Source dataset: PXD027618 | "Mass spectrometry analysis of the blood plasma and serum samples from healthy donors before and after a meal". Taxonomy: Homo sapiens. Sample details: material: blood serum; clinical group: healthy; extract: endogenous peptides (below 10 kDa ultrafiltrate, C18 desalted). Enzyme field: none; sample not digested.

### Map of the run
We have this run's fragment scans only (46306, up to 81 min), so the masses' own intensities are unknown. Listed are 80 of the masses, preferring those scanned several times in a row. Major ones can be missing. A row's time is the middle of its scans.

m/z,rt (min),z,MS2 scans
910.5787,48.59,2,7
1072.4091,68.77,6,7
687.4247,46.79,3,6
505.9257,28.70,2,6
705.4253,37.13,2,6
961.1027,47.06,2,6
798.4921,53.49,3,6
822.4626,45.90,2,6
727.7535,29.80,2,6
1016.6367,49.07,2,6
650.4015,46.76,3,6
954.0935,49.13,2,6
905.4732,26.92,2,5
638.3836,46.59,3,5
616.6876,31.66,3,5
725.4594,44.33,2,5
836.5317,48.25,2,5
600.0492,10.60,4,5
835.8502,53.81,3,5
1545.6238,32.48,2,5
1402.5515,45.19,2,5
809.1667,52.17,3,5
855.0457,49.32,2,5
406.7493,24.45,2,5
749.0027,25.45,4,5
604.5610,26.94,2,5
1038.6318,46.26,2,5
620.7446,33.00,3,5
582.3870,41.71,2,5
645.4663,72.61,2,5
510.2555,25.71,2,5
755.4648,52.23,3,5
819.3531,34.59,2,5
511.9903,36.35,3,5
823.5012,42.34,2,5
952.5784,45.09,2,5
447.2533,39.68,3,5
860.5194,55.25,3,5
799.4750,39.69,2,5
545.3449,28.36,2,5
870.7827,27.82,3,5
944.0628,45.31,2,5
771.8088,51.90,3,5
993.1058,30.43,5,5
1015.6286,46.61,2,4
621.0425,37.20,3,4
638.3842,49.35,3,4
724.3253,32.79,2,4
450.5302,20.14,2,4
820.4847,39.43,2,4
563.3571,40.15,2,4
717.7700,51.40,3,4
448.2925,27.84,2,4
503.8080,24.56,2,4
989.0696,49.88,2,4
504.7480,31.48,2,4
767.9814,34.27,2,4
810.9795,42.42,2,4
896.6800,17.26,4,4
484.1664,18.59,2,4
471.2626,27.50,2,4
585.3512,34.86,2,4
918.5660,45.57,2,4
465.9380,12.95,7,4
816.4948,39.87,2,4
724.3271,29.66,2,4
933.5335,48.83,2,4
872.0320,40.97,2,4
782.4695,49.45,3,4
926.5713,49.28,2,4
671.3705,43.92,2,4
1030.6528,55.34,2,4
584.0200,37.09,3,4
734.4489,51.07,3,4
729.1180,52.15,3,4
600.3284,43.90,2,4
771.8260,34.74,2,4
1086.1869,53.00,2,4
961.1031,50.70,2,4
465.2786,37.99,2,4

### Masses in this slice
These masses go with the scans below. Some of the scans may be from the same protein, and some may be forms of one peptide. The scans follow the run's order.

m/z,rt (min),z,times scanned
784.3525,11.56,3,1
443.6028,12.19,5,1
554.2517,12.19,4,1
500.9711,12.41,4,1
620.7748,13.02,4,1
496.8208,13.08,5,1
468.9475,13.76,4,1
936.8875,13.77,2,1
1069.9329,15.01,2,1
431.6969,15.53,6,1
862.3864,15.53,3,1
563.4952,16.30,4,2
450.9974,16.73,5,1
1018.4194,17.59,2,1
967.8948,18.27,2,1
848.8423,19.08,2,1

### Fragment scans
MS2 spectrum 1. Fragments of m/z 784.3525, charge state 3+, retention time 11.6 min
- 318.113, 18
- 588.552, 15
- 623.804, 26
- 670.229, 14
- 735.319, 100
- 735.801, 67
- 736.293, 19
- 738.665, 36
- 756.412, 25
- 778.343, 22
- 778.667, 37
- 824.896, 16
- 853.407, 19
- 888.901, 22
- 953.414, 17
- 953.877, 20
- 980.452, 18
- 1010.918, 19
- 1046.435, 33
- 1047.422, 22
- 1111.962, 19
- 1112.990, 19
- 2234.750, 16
Possible peptides:
1) KMADEAGSEADHEGTHSTKRGH (strong)
Annotated peaks:
mz,ion
318.113,int. MAD
623.804,y11(2+)
778.343,parent-H2O(3+)
778.667,parent-NH3(3+)
824.896,y15(2+)
853.407,y16(2+)
888.901,y17(2+)
953.414,y18(2+)
1010.918,y19(2+)
1046.435,y20(2+)
1111.962,y21(2+)

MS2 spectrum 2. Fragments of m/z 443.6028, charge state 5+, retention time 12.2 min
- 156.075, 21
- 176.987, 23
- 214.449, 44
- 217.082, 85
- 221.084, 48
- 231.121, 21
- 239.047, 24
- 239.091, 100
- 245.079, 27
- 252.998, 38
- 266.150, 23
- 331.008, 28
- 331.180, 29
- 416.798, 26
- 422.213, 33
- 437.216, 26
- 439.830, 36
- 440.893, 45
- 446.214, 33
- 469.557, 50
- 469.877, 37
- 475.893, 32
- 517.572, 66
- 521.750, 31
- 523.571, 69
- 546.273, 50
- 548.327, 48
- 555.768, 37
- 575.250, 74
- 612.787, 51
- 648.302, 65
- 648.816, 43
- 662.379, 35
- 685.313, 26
Possible peptides:
1) KMADEAGSEADHEGTHSTKRG (strong)
Annotated peaks:
mz,ion
266.150,y5-NH3(2+)
331.180,b3
422.213,y8(2+)
446.214,b4
523.571,y15(3+)
546.273,y10-H2O(2+)
548.327,y5
575.250,b5
612.787,y11(2+)
648.302,y12(2+)
685.313,b7-H2O

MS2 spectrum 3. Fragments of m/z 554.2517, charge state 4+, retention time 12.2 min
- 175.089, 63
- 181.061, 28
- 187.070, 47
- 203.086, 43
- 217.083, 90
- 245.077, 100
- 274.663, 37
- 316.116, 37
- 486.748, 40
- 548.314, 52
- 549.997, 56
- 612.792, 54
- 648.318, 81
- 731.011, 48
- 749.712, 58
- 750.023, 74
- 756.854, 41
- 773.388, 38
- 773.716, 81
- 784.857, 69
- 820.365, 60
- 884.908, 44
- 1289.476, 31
Possible peptides:
1) KMADEAGSEADHEGTHSTKRG (strong)
Annotated peaks:
mz,ion
274.663,y5(2+)
316.116,int. ADE
486.748,y9(2+)
548.314,y5
549.997,parent-NH3(4+)
612.792,y11(2+)
648.318,y12(2+)
784.857,y15(2+)
820.365,y16(2+)
884.908,y17(2+)

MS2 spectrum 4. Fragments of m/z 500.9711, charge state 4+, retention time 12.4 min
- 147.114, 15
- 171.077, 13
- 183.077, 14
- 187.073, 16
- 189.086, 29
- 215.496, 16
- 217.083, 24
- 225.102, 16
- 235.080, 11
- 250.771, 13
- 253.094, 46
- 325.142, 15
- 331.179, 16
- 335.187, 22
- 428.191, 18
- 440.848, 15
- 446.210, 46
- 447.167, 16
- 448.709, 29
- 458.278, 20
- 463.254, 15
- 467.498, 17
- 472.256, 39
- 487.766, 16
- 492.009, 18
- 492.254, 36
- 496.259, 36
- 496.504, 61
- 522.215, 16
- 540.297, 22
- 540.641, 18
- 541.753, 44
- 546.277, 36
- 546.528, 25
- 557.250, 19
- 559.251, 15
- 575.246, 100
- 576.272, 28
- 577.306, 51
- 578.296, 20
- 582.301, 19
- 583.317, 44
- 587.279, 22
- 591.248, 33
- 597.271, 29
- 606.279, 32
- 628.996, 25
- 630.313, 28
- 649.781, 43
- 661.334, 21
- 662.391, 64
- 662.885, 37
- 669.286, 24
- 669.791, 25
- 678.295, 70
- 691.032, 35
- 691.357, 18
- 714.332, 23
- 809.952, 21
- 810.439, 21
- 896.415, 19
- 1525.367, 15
Compared with scan 2, this peptide measures about 213.12 Da lighter. The peaks in common include that scan's b3, b4 and b5. Shifted by that mass, divided by the ion's charge: scan 2's y12(2+) to 541.753 (y10(2+) here).
Possible peptides:
1) KMADEAGSEADHEGTHSTK (very strong)
Annotated peaks:
mz,ion
147.114,y1
331.179,b3
335.187,y3
428.191,b4-H2O
446.210,b4
448.709,y8(2+)
472.256,y4
541.753,y10(2+)
557.250,b5-H2O
575.246,b5
597.271,y11-H2O(2+)
606.279,y11(2+)
630.313,y6
649.781,y12(2+)
669.286,y13-H2O(2+)
669.791,y13-NH3(2+)
678.295,y13(2+)
896.415,y8

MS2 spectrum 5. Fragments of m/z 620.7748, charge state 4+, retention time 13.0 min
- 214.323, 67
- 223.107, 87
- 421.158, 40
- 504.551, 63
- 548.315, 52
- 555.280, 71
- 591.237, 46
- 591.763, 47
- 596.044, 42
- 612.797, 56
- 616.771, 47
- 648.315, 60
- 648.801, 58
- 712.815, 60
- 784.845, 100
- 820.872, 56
Against scan 3, the neutral mass is about 266.09 Da heavier. Recurring here: that scan's y5, y11(2+), y12(2+) and y15(2+).
Possible peptides:
1) SYKM(ox)ADEAGSEADHEGTHSTKRG (strong)
Annotated peaks:
mz,ion
223.107,a2
421.158,b7(2+)
504.551,y14(3+)
548.315,y5
555.280,y10(2+)
612.797,y11(2+)
648.315,y12(2+)
712.815,y13(2+)
784.845,y15(2+)

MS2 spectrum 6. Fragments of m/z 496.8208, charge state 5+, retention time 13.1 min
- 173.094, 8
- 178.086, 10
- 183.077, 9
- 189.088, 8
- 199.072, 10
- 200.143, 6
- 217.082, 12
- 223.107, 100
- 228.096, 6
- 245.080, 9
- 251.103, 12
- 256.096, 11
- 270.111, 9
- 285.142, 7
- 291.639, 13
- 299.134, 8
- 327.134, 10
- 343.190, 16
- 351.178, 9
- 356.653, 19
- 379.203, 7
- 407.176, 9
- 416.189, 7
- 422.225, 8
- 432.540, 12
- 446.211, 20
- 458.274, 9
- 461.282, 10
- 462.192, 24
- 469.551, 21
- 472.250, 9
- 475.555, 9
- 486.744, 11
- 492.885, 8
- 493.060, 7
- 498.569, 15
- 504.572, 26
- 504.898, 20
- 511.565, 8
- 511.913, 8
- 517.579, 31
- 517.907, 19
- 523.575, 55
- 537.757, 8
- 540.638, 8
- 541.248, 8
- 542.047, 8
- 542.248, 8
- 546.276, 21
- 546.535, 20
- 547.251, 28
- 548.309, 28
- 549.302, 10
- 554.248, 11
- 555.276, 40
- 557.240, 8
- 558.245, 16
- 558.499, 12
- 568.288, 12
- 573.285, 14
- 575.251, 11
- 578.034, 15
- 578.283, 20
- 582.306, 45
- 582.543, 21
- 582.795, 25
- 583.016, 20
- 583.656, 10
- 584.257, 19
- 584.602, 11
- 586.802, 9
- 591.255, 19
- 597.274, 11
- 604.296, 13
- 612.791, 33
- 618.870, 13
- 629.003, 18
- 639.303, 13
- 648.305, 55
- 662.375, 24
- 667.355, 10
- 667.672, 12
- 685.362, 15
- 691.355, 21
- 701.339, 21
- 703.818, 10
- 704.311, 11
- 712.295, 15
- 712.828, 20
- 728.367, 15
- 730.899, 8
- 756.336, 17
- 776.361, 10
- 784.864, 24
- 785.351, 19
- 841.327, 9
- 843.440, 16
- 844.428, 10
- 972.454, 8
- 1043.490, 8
The same neutral mass as scan 5, in a different charge state and at about the same time. Shared peaks include that scan's y5, y10(2+), y11(2+), y12(2+) and y13(2+).
Possible peptides:
1) SYKM(ox)ADEAGSEADHEGTHSTKRG (very strong)
Annotated peaks:
mz,ion
189.088,int. ST
199.072,int. SE-H2O
217.082,int. SE
223.107,a2
245.080,int. DE
251.103,b2
299.134,b5(2+)
343.190,y6(2+)
356.653,b6(2+)
379.203,b3
422.225,y8(2+)
432.540,y12(3+)
461.282,y4
475.555,y13(3+)
486.744,y9(2+)
504.572,y14(3+)
504.898,y14(3+) 13C
523.575,y15(3+)
546.276,y10-H2O(2+)
546.535,b15(3+)
547.251,y16(3+)
548.309,y5
555.276,y10(2+)
597.274,b5
612.791,y11(2+)
639.303,y12-H2O(2+)
648.305,y12(2+)
667.355,y6-H2O
685.362,y6
703.818,y13-H2O(2+)
704.311,y13-NH3(2+)
712.295,b6
712.828,y13(2+)
756.336,y14(2+)
776.361,y15-NH3(2+)
784.864,y15(2+)
841.327,b7
843.440,y8

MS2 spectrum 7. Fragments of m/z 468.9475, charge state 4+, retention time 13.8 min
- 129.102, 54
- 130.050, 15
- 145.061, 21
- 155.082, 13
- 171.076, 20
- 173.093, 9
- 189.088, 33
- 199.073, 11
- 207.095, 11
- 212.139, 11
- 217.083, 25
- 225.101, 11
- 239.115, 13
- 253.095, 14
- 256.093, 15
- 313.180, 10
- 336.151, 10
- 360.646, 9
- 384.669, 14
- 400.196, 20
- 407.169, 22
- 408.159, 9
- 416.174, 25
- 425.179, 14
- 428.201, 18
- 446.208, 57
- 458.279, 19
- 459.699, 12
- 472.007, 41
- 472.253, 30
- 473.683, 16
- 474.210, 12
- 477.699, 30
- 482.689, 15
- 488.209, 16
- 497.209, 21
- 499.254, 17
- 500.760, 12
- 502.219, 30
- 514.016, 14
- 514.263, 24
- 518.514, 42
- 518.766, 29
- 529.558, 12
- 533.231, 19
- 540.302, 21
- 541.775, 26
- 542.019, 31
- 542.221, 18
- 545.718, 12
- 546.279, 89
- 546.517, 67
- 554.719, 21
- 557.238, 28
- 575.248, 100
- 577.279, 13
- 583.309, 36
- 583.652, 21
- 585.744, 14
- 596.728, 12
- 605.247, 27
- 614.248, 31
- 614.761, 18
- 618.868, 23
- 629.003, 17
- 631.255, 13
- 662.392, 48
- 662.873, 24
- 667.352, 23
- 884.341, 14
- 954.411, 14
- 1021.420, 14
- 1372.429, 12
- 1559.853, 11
Against scan 4, the neutral mass is about 128.09 Da lighter. The peaks in common include that scan's b4 and b5. Moved by the same mass, divided by the ion's charge: scan 4's y3 to 207.095 (y2 here), y6 to 502.219 (y5 here), y8(2+) to 384.669 (y7(2+) here), y10(2+) to 477.699 (y9(2+) here), y11(2+) to 542.221 (y10(2+) here).
Possible peptides:
1) KMADEAGSEADHEGTHST (very strong)
Annotated peaks:
mz,ion
189.088,y2-H2O
207.095,y2
313.180,b3-H2O
384.669,y7(2+)
425.179,int. HEGT
428.201,b4-H2O
446.208,b4
477.699,y9(2+)
502.219,y5
533.231,y10-H2O(2+)
542.221,y10(2+)
557.238,b5-H2O
575.248,b5
585.744,y11(2+)
605.247,y12-H2O(2+)
614.248,y12(2+)
631.255,y6
954.411,y9

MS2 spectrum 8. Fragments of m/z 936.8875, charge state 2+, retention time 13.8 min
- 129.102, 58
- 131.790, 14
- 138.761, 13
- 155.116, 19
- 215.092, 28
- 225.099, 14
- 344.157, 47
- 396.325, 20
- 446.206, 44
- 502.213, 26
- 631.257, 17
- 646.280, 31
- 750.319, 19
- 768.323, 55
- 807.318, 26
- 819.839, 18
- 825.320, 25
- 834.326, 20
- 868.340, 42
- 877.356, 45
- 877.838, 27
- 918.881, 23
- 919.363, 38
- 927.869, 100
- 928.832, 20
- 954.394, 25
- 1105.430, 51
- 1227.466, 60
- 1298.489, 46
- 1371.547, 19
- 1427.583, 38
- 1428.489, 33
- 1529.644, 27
Same neutral mass as scan 7, at another charge and at about the same time. Shared peaks include that scan's b4, y5, y6 and y9.
Possible peptides:
1) KMADEAGSEADHEGTHST (very strong)
Annotated peaks:
mz,ion
225.099,int. HS
344.157,y3
446.206,b4
502.213,y5
631.257,y6
646.280,b6
750.319,y7-H2O
768.323,y7
807.318,y16(2+)
825.320,b16-NH3(2+)
868.340,b17-H2O(2+)
877.356,b17(2+)
919.363,b9
927.869,parent-H2O(2+)
954.394,y9
1105.430,b11
1227.466,y12
1298.489,y13
1371.547,b13
1427.583,y14
1529.644,b15

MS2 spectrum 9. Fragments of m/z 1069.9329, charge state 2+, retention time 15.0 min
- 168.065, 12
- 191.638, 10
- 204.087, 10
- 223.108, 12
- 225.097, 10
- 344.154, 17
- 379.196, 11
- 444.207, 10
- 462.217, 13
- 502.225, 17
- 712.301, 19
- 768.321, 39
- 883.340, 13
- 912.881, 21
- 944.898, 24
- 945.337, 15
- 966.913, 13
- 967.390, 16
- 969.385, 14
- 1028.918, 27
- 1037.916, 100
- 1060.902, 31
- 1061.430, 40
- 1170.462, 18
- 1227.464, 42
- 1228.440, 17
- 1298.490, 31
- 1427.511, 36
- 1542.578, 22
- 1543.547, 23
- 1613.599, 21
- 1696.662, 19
Compared with scan 6, this peptide measures about 341.22 Da lighter. Shared peaks include that scan's b3 and b6. Moved by the same mass: that scan's y6 to 344.154 (y3 here), y8 to 502.225 (y5 here).
Possible peptides:
1) SYKM(ox)ADEAGSEADHEGTHST (very strong)
Annotated peaks:
mz,ion
223.108,a2
225.097,int. HS
344.154,y3
379.196,b3
502.225,y5
712.301,b6
768.321,y7
883.340,y8
912.881,y18-CH4SO(2+)
944.898,y18(2+)
966.913,b18(2+)
969.385,b9
1037.916,parent-CH4SO(2+)
1060.902,parent-H2O(2+)
1061.430,parent-NH3(2+)
1170.462,y11
1227.464,y12
1298.490,y13
1427.511,y14
1542.578,y15
1613.599,y16
1696.662,y17-CH4SO

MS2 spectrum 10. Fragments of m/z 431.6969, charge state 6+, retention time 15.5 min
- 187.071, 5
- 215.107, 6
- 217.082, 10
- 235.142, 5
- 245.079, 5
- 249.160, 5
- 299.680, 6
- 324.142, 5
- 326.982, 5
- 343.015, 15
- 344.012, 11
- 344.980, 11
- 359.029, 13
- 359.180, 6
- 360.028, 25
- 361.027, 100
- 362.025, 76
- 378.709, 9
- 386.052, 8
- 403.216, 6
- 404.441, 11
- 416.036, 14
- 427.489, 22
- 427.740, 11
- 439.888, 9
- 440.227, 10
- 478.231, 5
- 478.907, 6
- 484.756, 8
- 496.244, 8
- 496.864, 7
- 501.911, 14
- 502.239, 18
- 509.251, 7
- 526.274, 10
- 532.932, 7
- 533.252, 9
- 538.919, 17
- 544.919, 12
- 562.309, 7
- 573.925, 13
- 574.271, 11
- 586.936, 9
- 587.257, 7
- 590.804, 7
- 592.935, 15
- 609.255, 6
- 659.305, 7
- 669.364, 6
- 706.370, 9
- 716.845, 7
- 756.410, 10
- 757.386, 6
Possible peptides:
1) YKMADEAGSEADHEGTHSTKRGHA (very strong)
Annotated peaks:
mz,ion
378.709,y7(2+)
439.888,y12(3+)
440.227,y4
478.231,y13(3+)
501.911,y14(3+)
502.239,y14(3+) 13C
526.274,y10(2+)
544.919,y15(3+)
573.925,y16(3+)
590.804,y11(2+)
592.935,y17(3+)
609.255,b5
659.305,y12(2+)
669.364,y6
716.845,y13(2+)
756.410,y7

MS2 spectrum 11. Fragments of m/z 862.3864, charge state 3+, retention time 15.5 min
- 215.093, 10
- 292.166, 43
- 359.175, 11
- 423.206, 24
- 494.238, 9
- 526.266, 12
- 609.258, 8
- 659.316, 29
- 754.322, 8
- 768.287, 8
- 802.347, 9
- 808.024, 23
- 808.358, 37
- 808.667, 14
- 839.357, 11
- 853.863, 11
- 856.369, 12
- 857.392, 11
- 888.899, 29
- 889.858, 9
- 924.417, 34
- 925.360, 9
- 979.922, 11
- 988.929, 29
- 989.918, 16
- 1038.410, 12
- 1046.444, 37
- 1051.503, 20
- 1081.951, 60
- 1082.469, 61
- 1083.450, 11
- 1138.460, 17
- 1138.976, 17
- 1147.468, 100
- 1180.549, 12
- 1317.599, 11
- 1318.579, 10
Same neutral mass as scan 10, at another charge and at about the same time. The peaks in common include that scan's b5, y10(2+) and y12(2+).
Possible peptides:
1) YKMADEAGSEADHEGTHSTKRGHA (strong)
Annotated peaks:
mz,ion
292.166,b2
423.206,b3
494.238,b4
526.266,y10(2+)
609.258,b5
659.316,y12(2+)
808.024,y23(3+)
808.358,y15-NH3(2+)
856.369,parent-H2O(3+)
888.899,y17(2+)
924.417,y18(2+)
979.922,y19-H2O(2+)
988.929,y19(2+)
1046.444,y20(2+)
1051.503,y10
1081.951,y21(2+)
1082.469,b10
1138.460,y22-H2O(2+)
1138.976,y22-NH3(2+)
1147.468,y22(2+)
1180.549,y11
1317.599,y12

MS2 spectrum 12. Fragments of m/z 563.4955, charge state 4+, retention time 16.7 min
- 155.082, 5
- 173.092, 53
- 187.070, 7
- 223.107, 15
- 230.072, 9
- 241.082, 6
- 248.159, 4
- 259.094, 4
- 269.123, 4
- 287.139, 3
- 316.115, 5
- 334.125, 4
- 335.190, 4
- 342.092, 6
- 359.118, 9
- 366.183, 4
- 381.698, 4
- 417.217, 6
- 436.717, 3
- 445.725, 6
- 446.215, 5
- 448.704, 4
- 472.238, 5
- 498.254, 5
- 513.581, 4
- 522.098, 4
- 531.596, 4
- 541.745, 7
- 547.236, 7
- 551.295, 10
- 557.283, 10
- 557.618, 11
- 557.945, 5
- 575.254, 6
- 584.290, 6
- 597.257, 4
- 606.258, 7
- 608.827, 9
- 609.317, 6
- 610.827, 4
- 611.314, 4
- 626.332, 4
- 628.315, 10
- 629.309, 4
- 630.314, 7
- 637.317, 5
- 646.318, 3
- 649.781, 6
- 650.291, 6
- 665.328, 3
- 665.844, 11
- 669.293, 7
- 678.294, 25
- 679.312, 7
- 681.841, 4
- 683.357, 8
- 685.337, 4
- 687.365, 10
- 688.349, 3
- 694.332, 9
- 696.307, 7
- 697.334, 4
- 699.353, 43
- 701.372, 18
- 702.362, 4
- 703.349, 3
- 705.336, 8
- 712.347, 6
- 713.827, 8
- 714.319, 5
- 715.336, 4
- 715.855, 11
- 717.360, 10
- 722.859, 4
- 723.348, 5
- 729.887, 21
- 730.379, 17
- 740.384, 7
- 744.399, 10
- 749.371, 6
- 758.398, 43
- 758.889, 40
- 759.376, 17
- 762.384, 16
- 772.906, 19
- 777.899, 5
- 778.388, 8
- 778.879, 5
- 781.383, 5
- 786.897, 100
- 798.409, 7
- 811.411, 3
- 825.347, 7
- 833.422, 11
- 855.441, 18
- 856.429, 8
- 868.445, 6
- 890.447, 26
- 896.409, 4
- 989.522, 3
Compared with scan 4, the neutral mass is about 250.10 Da heavier. Recurring here: scan 4's y3, y6, y10(2+) and y12(2+). Shifted by that mass: that scan's b4 to 696.307 (b6 here), b5 to 825.347 (b7 here).
Possible peptides:
1) SYKMADEAGSEADHEGTHSTK (strong)
Annotated peaks:
mz,ion
223.107,a2
248.159,y2
335.190,y3
448.704,b8(2+)
472.238,y4
541.745,y10(2+)
597.257,y11-H2O(2+)
606.258,y11(2+)
630.314,y6
649.781,y12(2+)
650.291,y12(2+) 13C
669.293,b13-H2O(2+)
678.294,b13(2+)
696.307,b6
713.827,y14(2+)
714.319,y14(2+) 13C
759.376,y7
825.347,b7
896.409,b8

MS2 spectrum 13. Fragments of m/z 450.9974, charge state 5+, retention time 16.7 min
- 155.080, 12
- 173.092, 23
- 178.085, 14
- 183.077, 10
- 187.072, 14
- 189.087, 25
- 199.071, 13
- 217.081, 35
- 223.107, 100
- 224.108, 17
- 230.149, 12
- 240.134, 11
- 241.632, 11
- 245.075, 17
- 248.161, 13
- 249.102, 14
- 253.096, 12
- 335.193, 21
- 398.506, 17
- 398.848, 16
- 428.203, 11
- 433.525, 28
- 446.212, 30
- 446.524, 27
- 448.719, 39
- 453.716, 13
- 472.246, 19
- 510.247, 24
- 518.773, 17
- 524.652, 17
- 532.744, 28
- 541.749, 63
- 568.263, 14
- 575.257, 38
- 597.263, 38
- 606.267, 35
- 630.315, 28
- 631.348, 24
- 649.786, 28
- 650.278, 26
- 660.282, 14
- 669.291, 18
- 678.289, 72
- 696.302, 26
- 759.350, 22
Same neutral mass as scan 12, in a different charge state and at about the same time. The peaks in common include scan 12's b13(2+), y2, y3, y4, y6, y10(2+), y11(2+) and y12(2+).
Possible peptides:
1) SYKMADEAGSEADHEGTHSTK (very strong)
Annotated peaks:
mz,ion
187.072,int. AD
189.087,int. ST
199.071,int. SE-H2O
217.081,int. SE
223.107,a2
224.108,a2 13C
230.149,y2-H2O
245.075,int. DE
248.161,y2
253.096,int. DH
335.193,y3
433.525,y12(3+)
446.212,int. KMAD
448.719,y8(2+)
472.246,y4
510.247,b4
532.744,y10-H2O(2+)
541.749,y10(2+)
597.263,y11-H2O(2+)
606.267,y11(2+)
630.315,y6
649.786,y12(2+)
650.278,y12(2+) 13C
678.289,b13(2+)
696.302,b6
759.350,y7

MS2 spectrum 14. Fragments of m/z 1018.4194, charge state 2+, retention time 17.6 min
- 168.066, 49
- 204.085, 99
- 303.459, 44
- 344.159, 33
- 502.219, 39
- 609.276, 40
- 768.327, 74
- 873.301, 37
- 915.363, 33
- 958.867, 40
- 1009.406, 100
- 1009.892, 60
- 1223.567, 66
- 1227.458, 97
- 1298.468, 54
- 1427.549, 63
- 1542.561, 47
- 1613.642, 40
Relative to scan 8, this peptide measures about 163.06 Da heavier. Recurring here: that scan's y3, y5, y7, y12 and y13. Moved by the same mass, divided by the ion's charge: scan 8's b4 to 609.276 (b5 here), b17(2+) to 958.867 (b18(2+) here).
Possible peptides:
1) YKMADEAGSEADHEGTHST (very strong)
Annotated peaks:
mz,ion
344.159,y3
502.219,y5
609.276,b5
768.327,y7
915.363,b17(2+)
958.867,b18(2+)
1009.406,parent-H2O(2+)
1009.892,parent-NH3(2+)
1227.458,y12
1298.468,y13
1427.549,y14
1542.561,y15
1613.642,y16

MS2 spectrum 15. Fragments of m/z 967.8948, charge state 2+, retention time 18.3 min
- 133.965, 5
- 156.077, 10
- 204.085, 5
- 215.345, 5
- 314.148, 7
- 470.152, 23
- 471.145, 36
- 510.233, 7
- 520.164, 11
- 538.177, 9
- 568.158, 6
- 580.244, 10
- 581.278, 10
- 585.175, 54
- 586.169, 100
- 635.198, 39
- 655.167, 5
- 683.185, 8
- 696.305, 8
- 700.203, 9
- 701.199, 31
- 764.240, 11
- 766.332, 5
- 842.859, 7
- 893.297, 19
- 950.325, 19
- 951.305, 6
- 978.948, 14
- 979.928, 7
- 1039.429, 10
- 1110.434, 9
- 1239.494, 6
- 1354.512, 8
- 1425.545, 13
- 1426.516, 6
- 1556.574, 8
Possible peptides:
1) SYKMADEAGSEADHEGTH (very strong)
Annotated peaks:
mz,ion
156.077,y1
314.148,y3
510.233,b4
580.244,y5
581.278,b5
696.305,b6
766.332,y7
842.859,y16(2+)
1039.429,y10
1110.434,y11
1239.494,y12
1354.512,y13
1425.545,y14
1556.574,y15

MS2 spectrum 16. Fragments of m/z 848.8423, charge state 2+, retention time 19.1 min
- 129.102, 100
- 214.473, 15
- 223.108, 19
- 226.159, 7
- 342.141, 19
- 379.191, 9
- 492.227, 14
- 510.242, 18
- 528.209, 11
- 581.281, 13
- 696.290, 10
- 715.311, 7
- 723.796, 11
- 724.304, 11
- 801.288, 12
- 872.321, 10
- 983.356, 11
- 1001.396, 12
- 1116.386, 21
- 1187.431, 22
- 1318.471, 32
Relative to scan 15, the neutral mass is about 238.11 Da lighter. Recurring here: scan 15's b4, b5 and b6. Shifted by that mass: that scan's y5 to 342.141 (y3 here), y11 to 872.321 (y9 here), y12 to 1001.396 (y10 here), y13 to 1116.386 (y11 here), y14 to 1187.431 (y12 here).
Possible peptides:
1) SYKMADEAGSEADHEG (very strong)
Annotated peaks:
mz,ion
223.108,a2
342.141,y3
379.191,b3
492.227,b4-H2O
510.242,b4
528.209,y5
581.281,b5
696.290,b6
723.796,y14(2+)
724.304,y14(2+) 13C
801.288,y8
872.321,y9
983.356,y10-H2O
1001.396,y10
1116.386,y11
1187.431,y12
1318.471,y13

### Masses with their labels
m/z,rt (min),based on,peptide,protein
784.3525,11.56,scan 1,KMADEAGSEADHEGTHSTKRGH,FGA
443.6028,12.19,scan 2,KMADEAGSEADHEGTHSTKRG,FGA
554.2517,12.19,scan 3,KMADEAGSEADHEGTHSTKRG,FGA
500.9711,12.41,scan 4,KMADEAGSEADHEGTHSTK,FGA
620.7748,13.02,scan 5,SYKM(ox)ADEAGSEADHEGTHSTKRG,FGA
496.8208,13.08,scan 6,SYKM(ox)ADEAGSEADHEGTHSTKRG,FGA
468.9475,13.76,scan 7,KMADEAGSEADHEGTHST,FGA
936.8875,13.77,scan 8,KMADEAGSEADHEGTHST,FGA
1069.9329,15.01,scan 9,SYKM(ox)ADEAGSEADHEGTHST,FGA
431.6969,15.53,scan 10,YKMADEAGSEADHEGTHSTKRGHA,FGA
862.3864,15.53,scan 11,YKMADEAGSEADHEGTHSTKRGHA,FGA
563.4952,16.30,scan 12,SYKMADEAGSEADHEGTHSTK,FGA
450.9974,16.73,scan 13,SYKMADEAGSEADHEGTHSTK,FGA
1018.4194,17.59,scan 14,YKMADEAGSEADHEGTHST,FGA
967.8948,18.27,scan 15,SYKMADEAGSEADHEGTH,FGA
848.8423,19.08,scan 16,SYKMADEAGSEADHEG,FGA

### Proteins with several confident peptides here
- Scans 1, 2, 3, 4, 5, 6, 7, 8, 9, 10, 11, 12, 13, 14, 15 and 16: 11 peptides of Fibrinogen alpha chain (FGA, P02671). These scans cover residues 600-624 of its 866 residues.